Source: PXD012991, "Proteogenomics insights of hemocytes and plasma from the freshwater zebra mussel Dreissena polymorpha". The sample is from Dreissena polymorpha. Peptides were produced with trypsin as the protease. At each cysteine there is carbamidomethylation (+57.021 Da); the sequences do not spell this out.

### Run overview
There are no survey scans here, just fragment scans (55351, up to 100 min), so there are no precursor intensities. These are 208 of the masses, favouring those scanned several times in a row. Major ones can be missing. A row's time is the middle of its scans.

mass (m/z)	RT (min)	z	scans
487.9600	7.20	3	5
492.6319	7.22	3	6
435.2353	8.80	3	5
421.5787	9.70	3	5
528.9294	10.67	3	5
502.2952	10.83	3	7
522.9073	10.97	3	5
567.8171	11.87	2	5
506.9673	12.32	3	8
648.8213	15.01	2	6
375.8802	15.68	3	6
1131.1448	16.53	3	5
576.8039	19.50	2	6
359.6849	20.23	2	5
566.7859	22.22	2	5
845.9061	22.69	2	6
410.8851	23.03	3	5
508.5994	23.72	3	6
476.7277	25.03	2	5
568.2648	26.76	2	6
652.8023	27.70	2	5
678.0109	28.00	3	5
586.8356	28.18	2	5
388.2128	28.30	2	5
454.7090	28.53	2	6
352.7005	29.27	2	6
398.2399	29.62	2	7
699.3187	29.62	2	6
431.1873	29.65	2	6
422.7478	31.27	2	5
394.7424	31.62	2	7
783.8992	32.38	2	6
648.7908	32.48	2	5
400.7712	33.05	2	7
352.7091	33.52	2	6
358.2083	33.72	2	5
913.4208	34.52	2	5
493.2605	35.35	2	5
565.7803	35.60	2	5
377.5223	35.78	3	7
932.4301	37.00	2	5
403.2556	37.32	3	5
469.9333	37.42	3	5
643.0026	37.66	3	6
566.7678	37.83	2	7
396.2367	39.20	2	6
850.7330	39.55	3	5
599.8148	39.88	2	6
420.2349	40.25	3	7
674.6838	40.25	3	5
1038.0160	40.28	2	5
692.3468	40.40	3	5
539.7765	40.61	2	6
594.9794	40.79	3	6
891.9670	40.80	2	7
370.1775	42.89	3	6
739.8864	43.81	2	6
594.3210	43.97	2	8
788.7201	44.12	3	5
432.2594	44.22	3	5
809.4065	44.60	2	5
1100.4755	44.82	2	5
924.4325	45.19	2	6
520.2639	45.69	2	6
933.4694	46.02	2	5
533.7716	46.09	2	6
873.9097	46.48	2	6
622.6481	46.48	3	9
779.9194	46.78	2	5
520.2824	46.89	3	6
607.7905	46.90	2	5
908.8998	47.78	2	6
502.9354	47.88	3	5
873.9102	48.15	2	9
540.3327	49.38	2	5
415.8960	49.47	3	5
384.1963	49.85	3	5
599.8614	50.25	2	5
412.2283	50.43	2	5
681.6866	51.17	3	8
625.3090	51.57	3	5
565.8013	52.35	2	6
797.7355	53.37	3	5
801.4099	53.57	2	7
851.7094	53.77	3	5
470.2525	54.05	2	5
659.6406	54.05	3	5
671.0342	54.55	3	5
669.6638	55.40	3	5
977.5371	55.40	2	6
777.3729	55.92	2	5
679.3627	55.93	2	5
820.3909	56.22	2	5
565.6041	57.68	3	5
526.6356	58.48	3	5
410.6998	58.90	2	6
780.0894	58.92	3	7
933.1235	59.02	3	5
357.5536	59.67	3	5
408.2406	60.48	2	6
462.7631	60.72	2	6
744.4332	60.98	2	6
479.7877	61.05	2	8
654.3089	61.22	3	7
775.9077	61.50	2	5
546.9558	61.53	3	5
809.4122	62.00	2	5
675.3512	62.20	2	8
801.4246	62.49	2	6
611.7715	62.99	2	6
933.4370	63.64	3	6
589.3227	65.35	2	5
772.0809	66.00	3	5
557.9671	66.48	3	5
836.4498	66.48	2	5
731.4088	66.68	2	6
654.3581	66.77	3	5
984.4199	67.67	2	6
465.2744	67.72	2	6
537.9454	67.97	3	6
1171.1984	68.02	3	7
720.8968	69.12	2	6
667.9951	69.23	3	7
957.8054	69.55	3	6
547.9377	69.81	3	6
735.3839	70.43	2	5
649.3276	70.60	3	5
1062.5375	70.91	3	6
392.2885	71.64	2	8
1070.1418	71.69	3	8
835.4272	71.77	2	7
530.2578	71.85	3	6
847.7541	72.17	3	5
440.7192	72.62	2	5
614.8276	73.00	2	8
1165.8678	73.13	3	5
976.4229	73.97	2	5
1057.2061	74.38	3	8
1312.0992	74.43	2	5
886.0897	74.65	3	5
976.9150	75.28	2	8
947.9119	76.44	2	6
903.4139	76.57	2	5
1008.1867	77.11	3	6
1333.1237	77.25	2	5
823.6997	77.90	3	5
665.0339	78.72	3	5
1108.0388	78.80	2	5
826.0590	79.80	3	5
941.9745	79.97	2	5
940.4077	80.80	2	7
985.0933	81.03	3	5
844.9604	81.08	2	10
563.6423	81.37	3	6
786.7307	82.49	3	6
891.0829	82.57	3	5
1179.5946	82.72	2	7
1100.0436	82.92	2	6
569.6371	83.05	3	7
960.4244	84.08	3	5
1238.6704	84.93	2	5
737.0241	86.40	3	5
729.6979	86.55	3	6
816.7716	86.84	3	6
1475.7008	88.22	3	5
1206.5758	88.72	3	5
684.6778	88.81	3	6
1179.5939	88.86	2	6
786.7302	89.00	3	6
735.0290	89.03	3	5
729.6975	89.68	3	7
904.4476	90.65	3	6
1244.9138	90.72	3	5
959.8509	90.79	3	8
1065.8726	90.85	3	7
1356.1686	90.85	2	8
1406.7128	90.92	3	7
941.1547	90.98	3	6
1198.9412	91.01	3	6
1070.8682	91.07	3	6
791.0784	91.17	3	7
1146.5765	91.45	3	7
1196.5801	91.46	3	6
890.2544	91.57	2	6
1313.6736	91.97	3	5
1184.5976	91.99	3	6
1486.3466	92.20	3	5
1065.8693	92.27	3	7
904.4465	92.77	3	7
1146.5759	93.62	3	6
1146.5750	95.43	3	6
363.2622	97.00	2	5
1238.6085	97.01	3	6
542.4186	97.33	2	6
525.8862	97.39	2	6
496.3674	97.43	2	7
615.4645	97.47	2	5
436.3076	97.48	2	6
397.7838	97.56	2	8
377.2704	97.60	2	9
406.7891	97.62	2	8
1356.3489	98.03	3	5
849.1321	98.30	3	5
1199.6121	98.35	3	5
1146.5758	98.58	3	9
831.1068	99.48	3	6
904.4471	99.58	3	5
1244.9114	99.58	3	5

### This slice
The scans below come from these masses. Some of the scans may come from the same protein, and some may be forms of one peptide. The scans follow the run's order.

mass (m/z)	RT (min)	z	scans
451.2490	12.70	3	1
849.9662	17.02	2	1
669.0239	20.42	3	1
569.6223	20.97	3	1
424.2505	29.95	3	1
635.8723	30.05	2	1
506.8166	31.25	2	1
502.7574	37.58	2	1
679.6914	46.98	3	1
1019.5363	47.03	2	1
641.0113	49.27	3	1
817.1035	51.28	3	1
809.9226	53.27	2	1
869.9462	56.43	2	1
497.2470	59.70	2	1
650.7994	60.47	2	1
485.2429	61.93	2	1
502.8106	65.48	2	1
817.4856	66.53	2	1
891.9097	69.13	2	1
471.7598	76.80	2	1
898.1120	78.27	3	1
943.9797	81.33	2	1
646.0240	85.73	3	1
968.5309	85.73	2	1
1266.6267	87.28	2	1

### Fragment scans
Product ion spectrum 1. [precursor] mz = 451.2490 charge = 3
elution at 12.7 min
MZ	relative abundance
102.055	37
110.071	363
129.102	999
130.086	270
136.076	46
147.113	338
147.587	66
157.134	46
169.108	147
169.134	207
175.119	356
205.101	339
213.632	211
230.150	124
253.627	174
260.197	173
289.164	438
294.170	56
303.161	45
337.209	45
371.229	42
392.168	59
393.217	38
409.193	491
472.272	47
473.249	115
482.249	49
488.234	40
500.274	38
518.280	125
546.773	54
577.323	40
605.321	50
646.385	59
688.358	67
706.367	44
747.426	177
Fragment matches: 147.113 -> y1 +K, 260.197 -> y2 +L, 518.280 -> y4 +EE, 646.385 -> y5 +K, 747.426 -> y6 +T, 472.272 -> y8^2 +PV, 294.170 -> b2 +HR, 147.587 -> b2^2, 409.193 -> b3 +D, 205.101 -> b3^2, 253.627 -> b4^2 +P, 605.321 -> b5 +V, 303.161 -> b5^2, 706.367 -> b6 +T, 482.249 -> b8^2 +KE, 546.773 -> b9^2 +E, 129.102 -> y1-H2O, 130.086 -> y1-NH3, 371.229 -> y3-H2O, 500.274 -> y4-H2O, 392.168 -> b3-NH3, 488.234 -> b4-H2O, 688.358 -> b6-H2O, 473.249 -> b8-H2O^2, 577.323 -> a5, 230.150 -> internal TK, 102.055 -> imm(E), 110.071 -> imm(H)
Call: HRDPVTKEELK - 0.99

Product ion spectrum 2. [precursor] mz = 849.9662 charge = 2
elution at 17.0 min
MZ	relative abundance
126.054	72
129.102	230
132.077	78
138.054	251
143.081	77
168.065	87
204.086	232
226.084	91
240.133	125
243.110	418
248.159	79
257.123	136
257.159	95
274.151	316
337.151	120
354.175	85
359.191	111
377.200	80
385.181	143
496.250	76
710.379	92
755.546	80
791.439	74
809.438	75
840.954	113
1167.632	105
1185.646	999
Fragment matches: 248.159 -> y2 +TK, 377.200 -> y3 +E, 1185.646 -> y11, 143.081 -> b2 +AA, 257.123 -> b3 +N, 385.181 -> b4 +Q, 129.102 -> y1-H2O, 359.191 -> y3-H2O, 1167.632 -> y11-H2O, 496.250 -> b5-NH3, 243.110 -> internal NQ, 257.159 -> internal QK
Call: AANQKPEALGNKVETK at M+1 - 0.90

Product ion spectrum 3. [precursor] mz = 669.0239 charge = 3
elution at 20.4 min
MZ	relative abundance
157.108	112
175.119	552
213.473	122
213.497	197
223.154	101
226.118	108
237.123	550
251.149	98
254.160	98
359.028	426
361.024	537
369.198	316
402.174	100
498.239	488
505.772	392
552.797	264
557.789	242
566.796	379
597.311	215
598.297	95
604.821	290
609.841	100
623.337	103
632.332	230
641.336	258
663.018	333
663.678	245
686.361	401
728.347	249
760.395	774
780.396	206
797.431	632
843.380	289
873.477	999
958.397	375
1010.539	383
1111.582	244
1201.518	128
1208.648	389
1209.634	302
Fragment matches: 175.119 -> y1 +R, 632.332 -> y5, 760.395 -> y6 +Q, 873.477 -> y7 +L, 1010.539 -> y8 +H, 505.772 -> y8^2, 1111.582 -> y9 +T, 1208.648 -> y10 +P, 604.821 -> y10^2, 254.160 -> b2 +RP, 598.297 -> b6, 797.431 -> b8 +AK, 566.796 -> b11^2 +PTH, 623.337 -> b12^2 +L, 157.108 -> y1-H2O, 780.396 -> b8-NH3, 557.789 -> b11-H2O^2, 663.018 -> precursor-H2O^3, 223.154 -> internal HL-CO, 251.149 -> internal HL
Call: RPEGSAAKPTHLQEQLSR - 0.99

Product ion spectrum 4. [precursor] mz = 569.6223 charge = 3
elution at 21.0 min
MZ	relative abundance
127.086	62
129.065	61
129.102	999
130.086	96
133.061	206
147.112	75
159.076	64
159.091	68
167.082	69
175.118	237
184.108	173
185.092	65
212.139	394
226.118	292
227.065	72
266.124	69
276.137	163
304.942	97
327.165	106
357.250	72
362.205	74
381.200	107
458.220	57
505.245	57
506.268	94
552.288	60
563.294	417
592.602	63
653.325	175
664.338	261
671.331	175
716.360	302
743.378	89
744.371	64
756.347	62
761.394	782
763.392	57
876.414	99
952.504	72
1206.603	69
Fragment matches: 175.118 -> y1 +R, 506.268 -> y4 +PFS, 563.294 -> y5 +G, 664.338 -> y6 +T, 761.394 -> y7 +P, 381.200 -> y7^2, 876.414 -> y8 +D, 1206.603 -> y11 +TTK, 716.360 -> y13^2 +PQ, 276.137 -> b2 +M(ox)K, 743.378 -> y7-H2O, 744.371 -> y7-NH3, 212.139 -> b2-CH4SO, 159.076 -> internal TG, 226.118 -> internal PQ, 327.165 -> internal PQT, 671.331 -> internal PQTTKD
Call: M(ox)KPQTTKDPTGPFSR - 0.99

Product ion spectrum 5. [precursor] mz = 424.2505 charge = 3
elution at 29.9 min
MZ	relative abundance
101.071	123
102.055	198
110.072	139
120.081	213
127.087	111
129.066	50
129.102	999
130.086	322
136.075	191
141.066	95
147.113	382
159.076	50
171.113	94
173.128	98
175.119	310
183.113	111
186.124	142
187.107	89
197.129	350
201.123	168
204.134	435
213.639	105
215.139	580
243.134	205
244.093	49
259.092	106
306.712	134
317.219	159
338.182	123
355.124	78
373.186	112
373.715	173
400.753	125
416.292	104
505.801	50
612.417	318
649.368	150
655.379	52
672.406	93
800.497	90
Fragment matches: 147.113 -> y1 +K, 204.134 -> y2 +G, 317.219 -> y3 +L, 416.292 -> y4 +V, 672.406 -> y6 +QQ, 800.497 -> y7 +K, 400.753 -> y7^2, 243.134 -> b2 +LE, 129.102 -> y1-H2O, 130.086 -> y1-NH3, 186.124 -> y2-H2O, 187.107 -> y2-NH3, 655.379 -> y6-NH3, 505.801 -> y9-H2O^2, 215.139 -> a2, 101.071 -> imm(Q), 102.055 -> imm(E)
Call: LEEVKQQVLGK - 0.99

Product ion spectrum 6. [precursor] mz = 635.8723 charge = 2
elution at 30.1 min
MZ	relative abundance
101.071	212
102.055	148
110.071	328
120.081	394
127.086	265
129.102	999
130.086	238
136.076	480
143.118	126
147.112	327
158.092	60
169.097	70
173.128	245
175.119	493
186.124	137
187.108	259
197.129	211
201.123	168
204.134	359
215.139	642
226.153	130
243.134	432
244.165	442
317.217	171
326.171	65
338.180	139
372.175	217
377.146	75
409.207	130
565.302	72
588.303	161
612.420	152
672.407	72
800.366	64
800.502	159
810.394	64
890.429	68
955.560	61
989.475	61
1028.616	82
Same neutral mass as scan 5, in a different charge state and at about the same time. Recurring here: that scan's b2, y1, y2, y3, y6 and y7.
Fragment matches: 147.112 -> y1 +K, 204.134 -> y2 +G, 317.217 -> y3 +L, 672.407 -> y6 +QQV, 800.502 -> y7 +K, 1028.616 -> y9 +EV, 243.134 -> b2 +LE, 372.175 -> b3 +E, 129.102 -> y1-H2O, 130.086 -> y1-NH3, 186.124 -> y2-H2O, 187.108 -> y2-NH3, 215.139 -> a2, 101.071 -> imm(Q), 102.055 -> imm(E)
Call: LEEVKQQVLGK - 0.99

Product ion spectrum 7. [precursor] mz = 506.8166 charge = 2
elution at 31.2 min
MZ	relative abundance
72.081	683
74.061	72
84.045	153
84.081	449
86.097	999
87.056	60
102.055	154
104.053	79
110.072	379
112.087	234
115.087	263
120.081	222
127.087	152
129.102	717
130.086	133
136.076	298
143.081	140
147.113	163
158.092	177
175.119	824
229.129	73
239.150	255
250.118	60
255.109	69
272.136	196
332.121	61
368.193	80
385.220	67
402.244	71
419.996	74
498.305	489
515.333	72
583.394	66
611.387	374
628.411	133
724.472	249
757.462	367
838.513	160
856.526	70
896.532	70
Fragment matches: 175.119 -> y1 +R, 402.244 -> y3 +IN, 515.333 -> y4 +I, 628.411 -> y5 +L, 757.462 -> y6 +E, 385.220 -> b3 +VRE, 498.305 -> b4 +L, 611.387 -> b5 +I, 724.472 -> b6 +I, 838.513 -> b7 +N, 158.092 -> y1-NH3, 272.136 -> y2-NH3, 896.532 -> y7-NH3, 239.150 -> b2-NH3, 368.193 -> b3-NH3, 583.394 -> a5, 72.081 -> imm(V), 84.045 -> imm(E-H2O), 86.097 -> imm(L/I), 87.056 -> imm(N), 102.055 -> imm(E), 112.087 -> imm(R-NH3)
Call: VRELIINR - 0.99

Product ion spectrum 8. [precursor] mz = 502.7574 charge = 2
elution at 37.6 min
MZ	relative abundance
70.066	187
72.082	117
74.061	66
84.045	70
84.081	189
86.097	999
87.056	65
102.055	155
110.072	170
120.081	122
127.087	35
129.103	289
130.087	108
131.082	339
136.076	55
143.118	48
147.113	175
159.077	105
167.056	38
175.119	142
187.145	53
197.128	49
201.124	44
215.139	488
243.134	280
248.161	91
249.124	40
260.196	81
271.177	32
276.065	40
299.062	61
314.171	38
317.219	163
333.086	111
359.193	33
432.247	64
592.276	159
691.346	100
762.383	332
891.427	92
Fragment matches: 147.113 -> y1 +K, 260.196 -> y2 +L, 317.219 -> y3 +G, 432.247 -> y4 +D, 592.276 -> y5 +C, 691.346 -> y6 +V, 762.383 -> y7 +A, 891.427 -> y8 +E, 243.134 -> b2 +LE, 314.171 -> b3 +A, 129.103 -> y1-H2O, 130.087 -> y1-NH3, 215.139 -> a2, 276.065 -> internal CD, 333.086 -> internal CDG, 72.082 -> imm(V), 84.045 -> imm(E-H2O), 84.081 -> imm(K-NH3), 86.097 -> imm(L/I), 102.055 -> imm(E)
Call: LEAVCDGLK - 0.99

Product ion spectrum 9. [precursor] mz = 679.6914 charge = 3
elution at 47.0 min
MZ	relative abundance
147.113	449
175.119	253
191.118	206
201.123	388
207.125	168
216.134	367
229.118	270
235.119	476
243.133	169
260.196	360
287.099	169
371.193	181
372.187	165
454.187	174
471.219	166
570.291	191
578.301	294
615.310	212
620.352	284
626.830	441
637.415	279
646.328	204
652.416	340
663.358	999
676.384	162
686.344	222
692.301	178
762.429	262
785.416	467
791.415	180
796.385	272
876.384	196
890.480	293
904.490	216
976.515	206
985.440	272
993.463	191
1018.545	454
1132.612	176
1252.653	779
Fragment matches: 147.113 -> y1 +K, 260.196 -> y2 +L, 676.384 -> y6, 791.415 -> y7 +D, 904.490 -> y8 +L, 1018.545 -> y9 +N, 578.301 -> y10^2 +H, 1252.653 -> y11 +P, 626.830 -> y11^2, 216.134 -> b2 +SK, 615.310 -> b6, 686.344 -> b7 +A, 785.416 -> b8 +V, 287.099 -> internal GDN, 692.301 -> internal PHNLDD
Call: SKGDNIAVPHNLDDTTVLK - 0.99

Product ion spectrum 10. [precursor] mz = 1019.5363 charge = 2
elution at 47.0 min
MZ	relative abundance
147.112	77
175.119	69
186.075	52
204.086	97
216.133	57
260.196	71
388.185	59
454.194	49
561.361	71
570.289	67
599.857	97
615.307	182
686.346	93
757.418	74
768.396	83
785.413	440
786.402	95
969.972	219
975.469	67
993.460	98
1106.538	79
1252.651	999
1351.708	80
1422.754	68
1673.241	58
Fragment matches: 147.112 -> y1 +K, 260.196 -> y2 +L, 561.361 -> y5 +TTV, 1252.651 -> y11, 1351.708 -> y12 +V, 1422.754 -> y13 +A, 216.133 -> b2 +SK, 388.185 -> b4 +GD, 615.307 -> b6 +NI, 686.346 -> b7 +A, 785.413 -> b8 +V, 768.396 -> b8-NH3, 757.418 -> a8
Call: SKGDNIAVPHNLDDTTVLK at M+1 - 0.90

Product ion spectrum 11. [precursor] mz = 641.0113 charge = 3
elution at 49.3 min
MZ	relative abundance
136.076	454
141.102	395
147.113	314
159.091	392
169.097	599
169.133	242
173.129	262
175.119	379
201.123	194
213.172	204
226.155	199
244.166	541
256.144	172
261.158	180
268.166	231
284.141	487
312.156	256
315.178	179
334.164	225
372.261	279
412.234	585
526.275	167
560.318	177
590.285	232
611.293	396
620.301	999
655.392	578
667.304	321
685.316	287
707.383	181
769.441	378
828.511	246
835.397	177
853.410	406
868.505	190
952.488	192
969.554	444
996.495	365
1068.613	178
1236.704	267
Fragment matches: 147.113 -> y1 +K, 244.166 -> y2 +P, 372.261 -> y3 +K, 655.392 -> y5 +PW, 769.441 -> y6 +N, 868.505 -> y7 +V, 969.554 -> y8 +T, 1068.613 -> y9 +V, 1236.704 -> y11 +PA, 169.097 -> b2 +AP, 268.166 -> b3 +V, 685.316 -> b8, 853.410 -> b10 +PA, 226.155 -> y2-H2O, 667.304 -> b8-H2O, 835.397 -> b10-H2O, 141.102 -> a2, 173.129 -> internal VT-CO, 201.123 -> internal VT, 256.144 -> internal PW-CO, 284.141 -> internal PW, 312.156 -> internal PVD, 412.234 -> internal PWK, 526.275 -> internal NPWK, 159.091 -> imm(W)
Call: APVDSAGSPAVTVNPWKPK - 0.99

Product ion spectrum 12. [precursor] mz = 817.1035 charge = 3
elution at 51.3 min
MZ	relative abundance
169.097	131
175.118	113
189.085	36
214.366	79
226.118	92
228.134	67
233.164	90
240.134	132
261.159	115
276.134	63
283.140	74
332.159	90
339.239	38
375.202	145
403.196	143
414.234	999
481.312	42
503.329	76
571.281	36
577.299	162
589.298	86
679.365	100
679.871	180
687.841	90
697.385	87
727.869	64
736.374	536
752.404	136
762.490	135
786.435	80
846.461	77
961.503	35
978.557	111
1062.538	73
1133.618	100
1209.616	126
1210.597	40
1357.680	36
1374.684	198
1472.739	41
Fragment matches: 175.118 -> y1 +R, 503.329 -> y4 +SIK, 846.461 -> y7 +VED, 961.503 -> y8 +D, 1062.538 -> y9 +T, 1374.684 -> y12 +PNT, 687.841 -> y12^2, 736.374 -> y13^2 +P, 697.385 -> b7, 978.557 -> b10 +PIA, 189.085 -> a2, 240.134 -> internal AAP, 339.239 -> internal PLK, 481.312 -> internal PLKAA
Call: SEPLKAAPIAPPNTTDVEDSIKR - 0.90

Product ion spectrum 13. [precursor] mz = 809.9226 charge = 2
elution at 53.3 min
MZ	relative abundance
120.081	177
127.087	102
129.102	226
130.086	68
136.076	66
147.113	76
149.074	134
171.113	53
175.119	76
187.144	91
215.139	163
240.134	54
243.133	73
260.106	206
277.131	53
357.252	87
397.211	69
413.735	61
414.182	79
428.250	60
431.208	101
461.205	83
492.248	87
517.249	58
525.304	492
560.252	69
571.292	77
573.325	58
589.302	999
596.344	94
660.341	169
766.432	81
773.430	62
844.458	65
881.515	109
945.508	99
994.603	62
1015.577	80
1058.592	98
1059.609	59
Fragment matches: 147.113 -> y1 +K, 357.252 -> y3 +PL, 573.325 -> y5 +SE, 1058.592 -> y10, 660.341 -> y13^2 +GGF, 243.133 -> b2 +LE, 129.102 -> y1-H2O, 130.086 -> y1-NH3, 215.139 -> a2, 120.081 -> imm(F)
Call: LEGGGFSGVAK(carb)SEPLK - 0.30

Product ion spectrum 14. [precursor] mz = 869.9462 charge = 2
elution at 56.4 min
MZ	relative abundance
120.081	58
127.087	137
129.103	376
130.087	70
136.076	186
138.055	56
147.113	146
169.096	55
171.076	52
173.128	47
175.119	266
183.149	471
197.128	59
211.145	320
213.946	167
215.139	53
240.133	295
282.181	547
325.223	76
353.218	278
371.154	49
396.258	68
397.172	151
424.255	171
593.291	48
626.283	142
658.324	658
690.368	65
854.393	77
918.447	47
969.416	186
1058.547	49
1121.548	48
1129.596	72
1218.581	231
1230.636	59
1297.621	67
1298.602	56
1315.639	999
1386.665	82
Fragment matches: 147.113 -> y1 +K, 690.368 -> y6, 1218.581 -> y11, 1315.639 -> y12 +P, 658.324 -> y12^2, 1386.665 -> y13 +A, 240.133 -> b3 +AAP, 353.218 -> b4 +I, 424.255 -> b5 +A, 129.103 -> y1-H2O, 130.087 -> y1-NH3, 1297.621 -> y12-H2O, 1298.602 -> y12-NH3, 325.223 -> a4, 396.258 -> a5, 169.096 -> internal AP, 183.149 -> internal PI-CO, 211.145 -> internal PI, 282.181 -> internal API, 626.283 -> internal PPNTTD
Call: AAPIAPPNTTDVEDSIK - 0.90

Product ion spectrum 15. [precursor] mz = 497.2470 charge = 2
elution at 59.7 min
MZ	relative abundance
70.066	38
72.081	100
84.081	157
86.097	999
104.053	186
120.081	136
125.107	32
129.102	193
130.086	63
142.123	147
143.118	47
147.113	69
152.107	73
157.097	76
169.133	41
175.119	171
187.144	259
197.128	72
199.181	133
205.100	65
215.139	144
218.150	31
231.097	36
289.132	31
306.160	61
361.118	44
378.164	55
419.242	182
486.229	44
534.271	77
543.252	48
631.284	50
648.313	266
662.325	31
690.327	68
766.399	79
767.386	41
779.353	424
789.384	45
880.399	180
Fragment matches: 175.119 -> y1 +R, 306.160 -> y2 +M, 419.242 -> y3 +L, 534.271 -> y4 +D, 648.313 -> y5 +N, 779.353 -> y6 +M, 880.399 -> y7 +T, 215.139 -> b2 +LT, 289.132 -> y2-NH3, 631.284 -> y5-NH3, 197.128 -> b2-H2O, 187.144 -> a2, 361.118 -> internal MND, 86.097 -> imm(L/I), 104.053 -> imm(M)
Call: LTMNDLMR - 0.99

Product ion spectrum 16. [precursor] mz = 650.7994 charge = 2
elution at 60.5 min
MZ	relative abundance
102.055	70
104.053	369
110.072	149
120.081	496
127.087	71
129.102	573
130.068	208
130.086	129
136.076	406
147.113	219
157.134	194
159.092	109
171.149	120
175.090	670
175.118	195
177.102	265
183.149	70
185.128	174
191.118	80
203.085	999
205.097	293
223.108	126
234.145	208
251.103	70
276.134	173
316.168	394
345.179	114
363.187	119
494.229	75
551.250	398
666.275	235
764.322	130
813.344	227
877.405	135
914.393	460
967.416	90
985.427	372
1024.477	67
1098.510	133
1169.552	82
Fragment matches: 147.113 -> y1 +K, 234.145 -> y2 +S, 363.187 -> y3 +E, 494.229 -> y4 +M, 551.250 -> y5 +G, 666.275 -> y6 +D, 813.344 -> y7 +F, 914.393 -> y8 +T, 985.427 -> y9 +A, 1098.510 -> y10 +L, 1169.552 -> y11 +A, 203.085 -> b2 +MA, 316.168 -> b3 +L, 129.102 -> y1-H2O, 130.086 -> y1-NH3, 345.179 -> y3-H2O, 967.416 -> y9-H2O, 175.090 -> a2, 157.134 -> internal AL-CO, 185.128 -> internal AL, 102.055 -> imm(E), 104.053 -> imm(M), 120.081 -> imm(F)
Call: MALATFDGMESK - 0.99
Probably mixed in: GFAFLDYDSHK, 2+, precursor 650.30. Ions: 205.097 -> b2, 276.134 -> b3, 764.322 -> y6, 877.405 -> y7, 1024.477 -> y8

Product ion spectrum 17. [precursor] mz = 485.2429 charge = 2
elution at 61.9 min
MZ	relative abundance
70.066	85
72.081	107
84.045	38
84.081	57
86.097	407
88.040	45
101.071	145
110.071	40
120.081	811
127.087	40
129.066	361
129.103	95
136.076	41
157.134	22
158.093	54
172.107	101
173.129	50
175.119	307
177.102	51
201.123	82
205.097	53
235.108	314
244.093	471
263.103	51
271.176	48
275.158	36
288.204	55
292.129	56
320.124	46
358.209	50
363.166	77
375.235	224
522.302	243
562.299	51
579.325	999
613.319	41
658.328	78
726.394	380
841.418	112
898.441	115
Fragment matches: 175.119 -> y1 +R, 288.204 -> y2 +L, 375.235 -> y3 +S, 522.302 -> y4 +F, 579.325 -> y5 +G, 726.394 -> y6 +F, 841.418 -> y7 +D, 898.441 -> y8 +G, 129.066 -> b2 +AG, 244.093 -> b3 +D, 158.093 -> y1-NH3, 271.176 -> y2-NH3, 358.209 -> y3-NH3, 562.299 -> y5-NH3, 101.071 -> a2, 173.129 -> internal SL-CO, 177.102 -> internal FG-CO, 201.123 -> internal SL, 205.097 -> internal FG, 235.108 -> internal FS, 263.103 -> internal DF, 292.129 -> internal GFS, 320.124 -> internal GDF, 86.097 -> imm(L/I), 88.040 -> imm(D), 120.081 -> imm(F)
Call: AGDFGFSLR - 0.99

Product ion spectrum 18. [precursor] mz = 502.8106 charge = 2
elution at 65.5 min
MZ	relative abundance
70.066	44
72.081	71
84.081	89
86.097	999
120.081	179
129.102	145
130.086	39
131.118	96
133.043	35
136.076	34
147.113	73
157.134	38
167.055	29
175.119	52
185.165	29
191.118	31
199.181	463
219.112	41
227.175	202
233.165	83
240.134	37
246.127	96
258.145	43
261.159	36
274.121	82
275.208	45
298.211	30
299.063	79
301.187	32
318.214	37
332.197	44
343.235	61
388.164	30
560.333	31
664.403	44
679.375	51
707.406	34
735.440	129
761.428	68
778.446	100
Fragment matches: 147.113 -> y1 +K, 318.214 -> y2 +K(carb), 560.333 -> y4 +LE, 707.406 -> y5 +F, 778.446 -> y6 +A, 227.175 -> b2 +LL, 298.211 -> b3 +A, 129.102 -> y1-H2O, 130.086 -> y1-NH3, 301.187 -> y2-NH3, 199.181 -> a2, 191.118 -> internal AF-CO, 219.112 -> internal AF, 233.165 -> internal FL-CO, 261.159 -> internal FL, 332.197 -> internal LAF, 84.081 -> imm(K-NH3), 86.097 -> imm(L/I), 120.081 -> imm(F)
Call: LLAFLEK(carb)K - 0.90

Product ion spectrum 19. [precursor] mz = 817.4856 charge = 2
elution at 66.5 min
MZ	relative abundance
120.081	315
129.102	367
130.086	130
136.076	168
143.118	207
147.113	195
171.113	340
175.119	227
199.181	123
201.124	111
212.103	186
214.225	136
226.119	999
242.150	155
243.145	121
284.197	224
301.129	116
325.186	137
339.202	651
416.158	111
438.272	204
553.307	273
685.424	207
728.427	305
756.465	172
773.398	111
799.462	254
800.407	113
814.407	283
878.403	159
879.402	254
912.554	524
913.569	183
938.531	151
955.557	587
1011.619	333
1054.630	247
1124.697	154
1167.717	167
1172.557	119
Fragment matches: 147.113 -> y1 +K, 728.427 -> y6, 799.462 -> y7 +A, 955.557 -> y9 +GV, 1054.630 -> y10 +V, 1167.717 -> y11 +L, 171.113 -> b2 +GL, 242.150 -> b3 +A, 339.202 -> b4 +P, 129.102 -> y1-H2O, 130.086 -> y1-NH3, 938.531 -> y9-NH3, 143.118 -> a2, 325.186 -> internal GVAP, 438.272 -> internal PQLV
Call: GLAPQLVGVAPEK(carb)AIK - 0.65

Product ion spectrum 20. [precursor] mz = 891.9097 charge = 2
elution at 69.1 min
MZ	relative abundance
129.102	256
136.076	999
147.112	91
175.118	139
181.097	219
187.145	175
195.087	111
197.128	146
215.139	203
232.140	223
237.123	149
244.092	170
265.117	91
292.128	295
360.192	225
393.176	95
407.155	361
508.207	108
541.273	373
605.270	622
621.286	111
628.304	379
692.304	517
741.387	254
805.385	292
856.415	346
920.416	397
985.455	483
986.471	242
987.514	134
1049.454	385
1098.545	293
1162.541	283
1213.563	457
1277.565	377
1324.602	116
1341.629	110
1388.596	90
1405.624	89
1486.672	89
Fragment matches: 175.118 -> y1 +R, 232.140 -> y2 +G, 605.270 -> y5 +PM(ox)E, 692.304 -> y6 +S, 805.385 -> y7 +L, 920.416 -> y8 +D, 1049.454 -> y9 +E, 1162.541 -> y10 +L, 1277.565 -> y11 +D, 1405.624 -> y12 +Q, 215.139 -> b2 +LT, 621.286 -> b5 +YQD, 541.273 -> y5-CH4SO, 628.304 -> y6-CH4SO, 741.387 -> y7-CH4SO, 856.415 -> y8-CH4SO, 985.455 -> y9-CH4SO, 1098.545 -> y10-CH4SO, 1213.563 -> y11-CH4SO, 1341.629 -> y12-CH4SO, 1388.596 -> y12-NH3, 197.128 -> b2-H2O, 360.192 -> b3-H2O, 187.145 -> a2, 237.123 -> internal TY-CO, 244.092 -> internal QD, 265.117 -> internal TY, 292.128 -> internal YQ, 393.176 -> internal TYQ, 407.155 -> internal YQD, 508.207 -> internal TYQD, 136.076 -> imm(Y)
Call: LTYQDLEDLSPM(ox)EGR - 0.90

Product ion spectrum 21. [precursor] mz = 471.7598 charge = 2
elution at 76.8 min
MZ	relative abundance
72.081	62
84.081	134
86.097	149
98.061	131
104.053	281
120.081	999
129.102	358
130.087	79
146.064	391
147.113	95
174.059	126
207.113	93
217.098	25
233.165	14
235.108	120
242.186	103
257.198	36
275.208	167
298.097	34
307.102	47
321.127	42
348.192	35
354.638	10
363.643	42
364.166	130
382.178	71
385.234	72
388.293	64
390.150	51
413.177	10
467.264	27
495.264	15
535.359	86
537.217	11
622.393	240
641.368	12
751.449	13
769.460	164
Fragment matches: 147.113 -> y1 +K, 275.208 -> y2 +K, 388.293 -> y3 +L, 535.359 -> y4 +F, 622.393 -> y5 +S, 769.460 -> y6 +F, 385.234 -> y6^2, 174.059 -> b1 +(ac)-M, 321.127 -> b2 +F, 129.102 -> y1-H2O, 130.087 -> y1-NH3, 257.198 -> y2-H2O, 751.449 -> y6-H2O, 390.150 -> b3-H2O, 537.217 -> b4-H2O, 146.064 -> a1, 207.113 -> internal FS-CO, 217.098 -> internal FS-H2O, 235.108 -> internal FS, 242.186 -> internal LK, 348.192 -> internal SFL, 364.166 -> internal FSF-H2O, 382.178 -> internal FSF, 495.264 -> internal FSFL, 84.081 -> imm(K-NH3), 86.097 -> imm(L/I), 104.053 -> imm(M), 120.081 -> imm(F)
Call: (ac)-MFSFLKK - 0.99

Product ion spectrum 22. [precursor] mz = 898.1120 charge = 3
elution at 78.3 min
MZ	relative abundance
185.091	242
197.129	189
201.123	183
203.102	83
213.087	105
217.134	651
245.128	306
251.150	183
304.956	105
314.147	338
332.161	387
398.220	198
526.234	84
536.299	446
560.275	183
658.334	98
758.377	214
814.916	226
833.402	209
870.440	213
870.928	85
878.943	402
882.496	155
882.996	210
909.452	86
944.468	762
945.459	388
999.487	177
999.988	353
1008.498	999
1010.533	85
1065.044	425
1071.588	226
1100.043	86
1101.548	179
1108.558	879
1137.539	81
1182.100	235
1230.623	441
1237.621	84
Fragment matches: 560.275 -> y5, 1071.588 -> y9, 536.299 -> y9^2, 658.334 -> y11^2 +ED, 758.377 -> y13^2 +AE, 814.916 -> y14^2 +I, 878.943 -> y15^2 +Q, 944.468 -> y16^2 +M, 1008.498 -> y17^2 +Q, 1065.044 -> y18^2 +I, 1108.558 -> y19^2 +S, 1182.100 -> y20^2 +F, 1230.623 -> y21^2 +P, 870.440 -> y15-NH3^2, 999.487 -> y17-H2O^2, 999.988 -> y17-NH3^2, 1100.043 -> y19-NH3^2, 213.087 -> b2-H2O, 203.102 -> a2, 201.123 -> internal SI, 217.134 -> internal PF-CO, 245.128 -> internal PF, 332.161 -> internal PFS
Call: ETPFSIQMQIAEEDLRLEQGAER at M+2 - 0.99

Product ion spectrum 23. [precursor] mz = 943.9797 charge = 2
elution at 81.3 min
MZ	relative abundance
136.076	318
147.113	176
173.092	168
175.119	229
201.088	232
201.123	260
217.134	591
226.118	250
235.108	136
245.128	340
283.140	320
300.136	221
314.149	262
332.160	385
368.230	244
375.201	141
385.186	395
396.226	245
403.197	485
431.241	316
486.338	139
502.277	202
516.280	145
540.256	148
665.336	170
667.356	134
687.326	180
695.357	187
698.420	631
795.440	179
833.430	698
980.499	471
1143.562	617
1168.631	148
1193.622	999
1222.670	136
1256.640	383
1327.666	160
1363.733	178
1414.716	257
Fragment matches: 147.113 -> y1 +K, 431.241 -> y3 +HF, 502.277 -> y4 +A, 665.336 -> y5 +Y, 833.430 -> y7 +PA, 980.499 -> y8 +F, 1143.562 -> y9 +Y, 1256.640 -> y10 +I, 1414.716 -> y12 +SA, 201.123 -> a2, 314.149 -> internal PFS-H2O, 332.160 -> internal PFS, 403.197 -> internal PFSA, 516.280 -> internal PFSAI, 540.256 -> internal PAYAH, 687.326 -> internal PAYAHF, 136.076 -> imm(Y)
Call: DIPFSAIYFPAYAHFK - 0.99

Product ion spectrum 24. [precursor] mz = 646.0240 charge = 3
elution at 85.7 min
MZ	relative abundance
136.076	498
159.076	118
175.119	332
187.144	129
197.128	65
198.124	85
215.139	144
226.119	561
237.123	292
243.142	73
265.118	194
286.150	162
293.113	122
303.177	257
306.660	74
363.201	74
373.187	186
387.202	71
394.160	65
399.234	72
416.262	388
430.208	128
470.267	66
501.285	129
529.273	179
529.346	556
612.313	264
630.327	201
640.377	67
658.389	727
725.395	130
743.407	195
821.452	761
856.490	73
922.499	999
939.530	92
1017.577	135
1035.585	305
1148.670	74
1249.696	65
Fragment matches: 175.119 -> y1 +R, 303.177 -> y2 +Q, 416.262 -> y3 +L, 529.346 -> y4 +L, 658.389 -> y5 +E, 821.452 -> y6 +Y, 922.499 -> y7 +T, 1035.585 -> y8 +L, 1148.670 -> y9 +L, 159.076 -> b2 +SA, 286.150 -> y2-NH3, 399.234 -> y3-NH3, 640.377 -> y5-H2O, 1017.577 -> y8-H2O, 187.144 -> internal TL-CO, 197.128 -> internal TL-H2O, 198.124 -> internal PQ-CO, 215.139 -> internal TL, 226.119 -> internal PQ, 237.123 -> internal TY-CO, 265.118 -> internal TY, 293.113 -> internal YE, 373.187 -> internal PQF, 394.160 -> internal TYE, 430.208 -> internal PQFG, 529.273 -> internal PQFGV, 630.327 -> internal PQFGVT, 136.076 -> imm(Y)
Call: SAPQFGVTLLTYELLQR - 0.99

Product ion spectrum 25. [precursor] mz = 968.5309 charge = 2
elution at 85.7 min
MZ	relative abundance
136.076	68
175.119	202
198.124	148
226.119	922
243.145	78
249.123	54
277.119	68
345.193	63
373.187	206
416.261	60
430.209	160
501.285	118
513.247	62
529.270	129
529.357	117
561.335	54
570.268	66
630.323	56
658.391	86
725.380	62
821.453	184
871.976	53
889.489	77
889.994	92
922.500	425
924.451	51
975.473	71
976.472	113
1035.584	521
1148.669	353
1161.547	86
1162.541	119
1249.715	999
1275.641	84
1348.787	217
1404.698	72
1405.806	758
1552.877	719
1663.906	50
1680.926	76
The same neutral mass as scan 24, in a different charge state and at about the same time. Shared peaks include that scan's y1, y3, y5, y6, y7, y8 and y9.
Fragment matches: 175.119 -> y1 +R, 416.261 -> y3 +LQ, 658.391 -> y5 +EL, 821.453 -> y6 +Y, 922.500 -> y7 +T, 1035.584 -> y8 +L, 1148.669 -> y9 +L, 1249.715 -> y10 +T, 1348.787 -> y11 +V, 1405.806 -> y12 +G, 1552.877 -> y13 +F, 1680.926 -> y14 +Q, 889.489 -> y15^2 +P, 1663.906 -> y14-NH3, 513.247 -> b5-H2O, 570.268 -> b6-H2O, 198.124 -> internal PQ-CO, 226.119 -> internal PQ, 373.187 -> internal PQF, 430.209 -> internal PQFG, 630.323 -> internal PQFGVT, 136.076 -> imm(Y), 889.994 -> y15^2 13C
Call: SAPQFGVTLLTYELLQR - 0.99

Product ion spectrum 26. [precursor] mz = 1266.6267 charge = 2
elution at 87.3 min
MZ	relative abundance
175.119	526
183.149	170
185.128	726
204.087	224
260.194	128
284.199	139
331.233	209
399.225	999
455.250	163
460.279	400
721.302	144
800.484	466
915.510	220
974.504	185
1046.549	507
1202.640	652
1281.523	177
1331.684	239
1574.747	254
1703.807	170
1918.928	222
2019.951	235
Fragment matches: 260.194 -> y2 +LK, 331.233 -> y3 +A, 460.279 -> y4 +E, 800.484 -> y7 +NLL, 915.510 -> y8 +D, 1046.549 -> y9 +M, 1202.640 -> y11 +GV, 1331.684 -> y12 +E, 1918.928 -> y17, 2019.951 -> y18 +T, 185.128 -> b2 +AI, 284.199 -> b3 +V, 399.225 -> b4 +D
Call: AIVDITTDENQEGVMDNLLEALK at M+1 - 0.45; alternatively AIVDITTDEN(deam)QEGVMDNLLEALK - 0.40; alternatively AIVDITTDENQ(deam)EGVMDNLLEALK - 0.10
Deamidation and a 13C precursor both add about 1 Da.

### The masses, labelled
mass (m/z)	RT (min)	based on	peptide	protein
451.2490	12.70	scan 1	HRDPVTKEELK	PDZ domain-containing protein (A0A9D4MK47)
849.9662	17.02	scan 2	AANQKPEALGNKVETK at M+1	Tropomodulin (A0A9D4LKB8)
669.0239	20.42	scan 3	RPEGSAAKPTHLQEQLSR	EF-hand domain-containing protein (A0A9D4RIF1)
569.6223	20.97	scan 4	M(ox)KPQTTKDPTGPFSR	Tropomodulin (A0A9D4LKB8)
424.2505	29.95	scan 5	LEEVKQQVLGK	PDZ domain-containing protein (A0A9D4MK47)
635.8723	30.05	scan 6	LEEVKQQVLGK	PDZ domain-containing protein (A0A9D4MK47)
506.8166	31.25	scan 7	VRELIINR	PDZ domain-containing protein (A0A9D4MK47)
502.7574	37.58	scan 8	LEAVCDGLK	Tropomodulin (A0A9D4LKB8)
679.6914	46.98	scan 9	SKGDNIAVPHNLDDTTVLK	PDZ domain-containing protein (A0A9D4MK47)
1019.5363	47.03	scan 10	SKGDNIAVPHNLDDTTVLK at M+1	PDZ domain-containing protein (A0A9D4MK47)
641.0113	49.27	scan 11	APVDSAGSPAVTVNPWKPK	Tropomodulin (A0A9D4LKB8)
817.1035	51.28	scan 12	SEPLKAAPIAPPNTTDVEDSIKR	Tropomodulin (A0A9D4LKB8)
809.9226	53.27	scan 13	LEGGGFSGVAK(carb)SEPLK (only a guess)	Tropomodulin (A0A9D4LKB8), if the peptide is right
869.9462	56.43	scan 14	AAPIAPPNTTDVEDSIK	Tropomodulin (A0A9D4LKB8)
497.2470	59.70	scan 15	LTMNDLMR	EF-hand domain-containing protein (A0A9D4RIF1)
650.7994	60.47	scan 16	MALATFDGMESK	EF-hand domain-containing protein (A0A9D4RIF1)
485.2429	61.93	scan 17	AGDFGFSLR	PDZ domain-containing protein (A0A9D4MK47)
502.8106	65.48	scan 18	LLAFLEK(carb)K	Tropomodulin (A0A9D4LKB8)
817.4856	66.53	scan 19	GLAPQLVGVAPEK(carb)AIK (uncertain)	EF-hand domain-containing protein (A0A9D4RIF1), if the peptide is right
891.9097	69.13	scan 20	LTYQDLEDLSPM(ox)EGR	EF-hand domain-containing protein (A0A9D4RIF1)
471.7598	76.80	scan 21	(ac)-MFSFLKK	PDZ domain-containing protein (A0A9D4MK47)
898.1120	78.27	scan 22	ETPFSIQMQIAEEDLRLEQGAER at M+2	EF-hand domain-containing protein (A0A9D4RIF1)
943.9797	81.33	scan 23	DIPFSAIYFPAYAHFK	EF-hand domain-containing protein (A0A9D4RIF1)
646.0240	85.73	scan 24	SAPQFGVTLLTYELLQR	EF-hand domain-containing protein (A0A9D4RIF1)
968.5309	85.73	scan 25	SAPQFGVTLLTYELLQR	EF-hand domain-containing protein (A0A9D4RIF1)
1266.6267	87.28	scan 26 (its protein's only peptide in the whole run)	AIVDITTDENQEGVMDNLLEALK at M+1 (uncertain)	Uncharacterized protein (A0A9D4KHE4) (rests on one peptide)

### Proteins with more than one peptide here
- Scans 1, 5, 6, 7, 9, 10, 17 and 21: 6 peptides of PDZ domain-containing protein (DPMN_000732, A0A9D4MK47). These scans cover residues 1-7, 34-44, 46-56, 119-137, 220-227 and 230-238 of its 412 residues.
- Scans 2, 4, 8, 11, 12, 14 and 18: 7 peptides of Tropomodulin (DPMN_023044, A0A9D4LKB8). These scans cover residues 57-71, 74-81, 97-115, 180-202, 226-234 and 300-315 of its 364 residues. Scan 13 may belong here too.
- Scans 3, 15, 16, 20, 22, 23, 24 and 25: 7 peptides of EF-hand domain-containing protein (DPMN_031890, A0A9D4RIF1). These scans cover residues 317-354, 443-450, 528-543, 624-640, 650-667 and 677-688 of its 705 residues. Scan 19 may belong here too.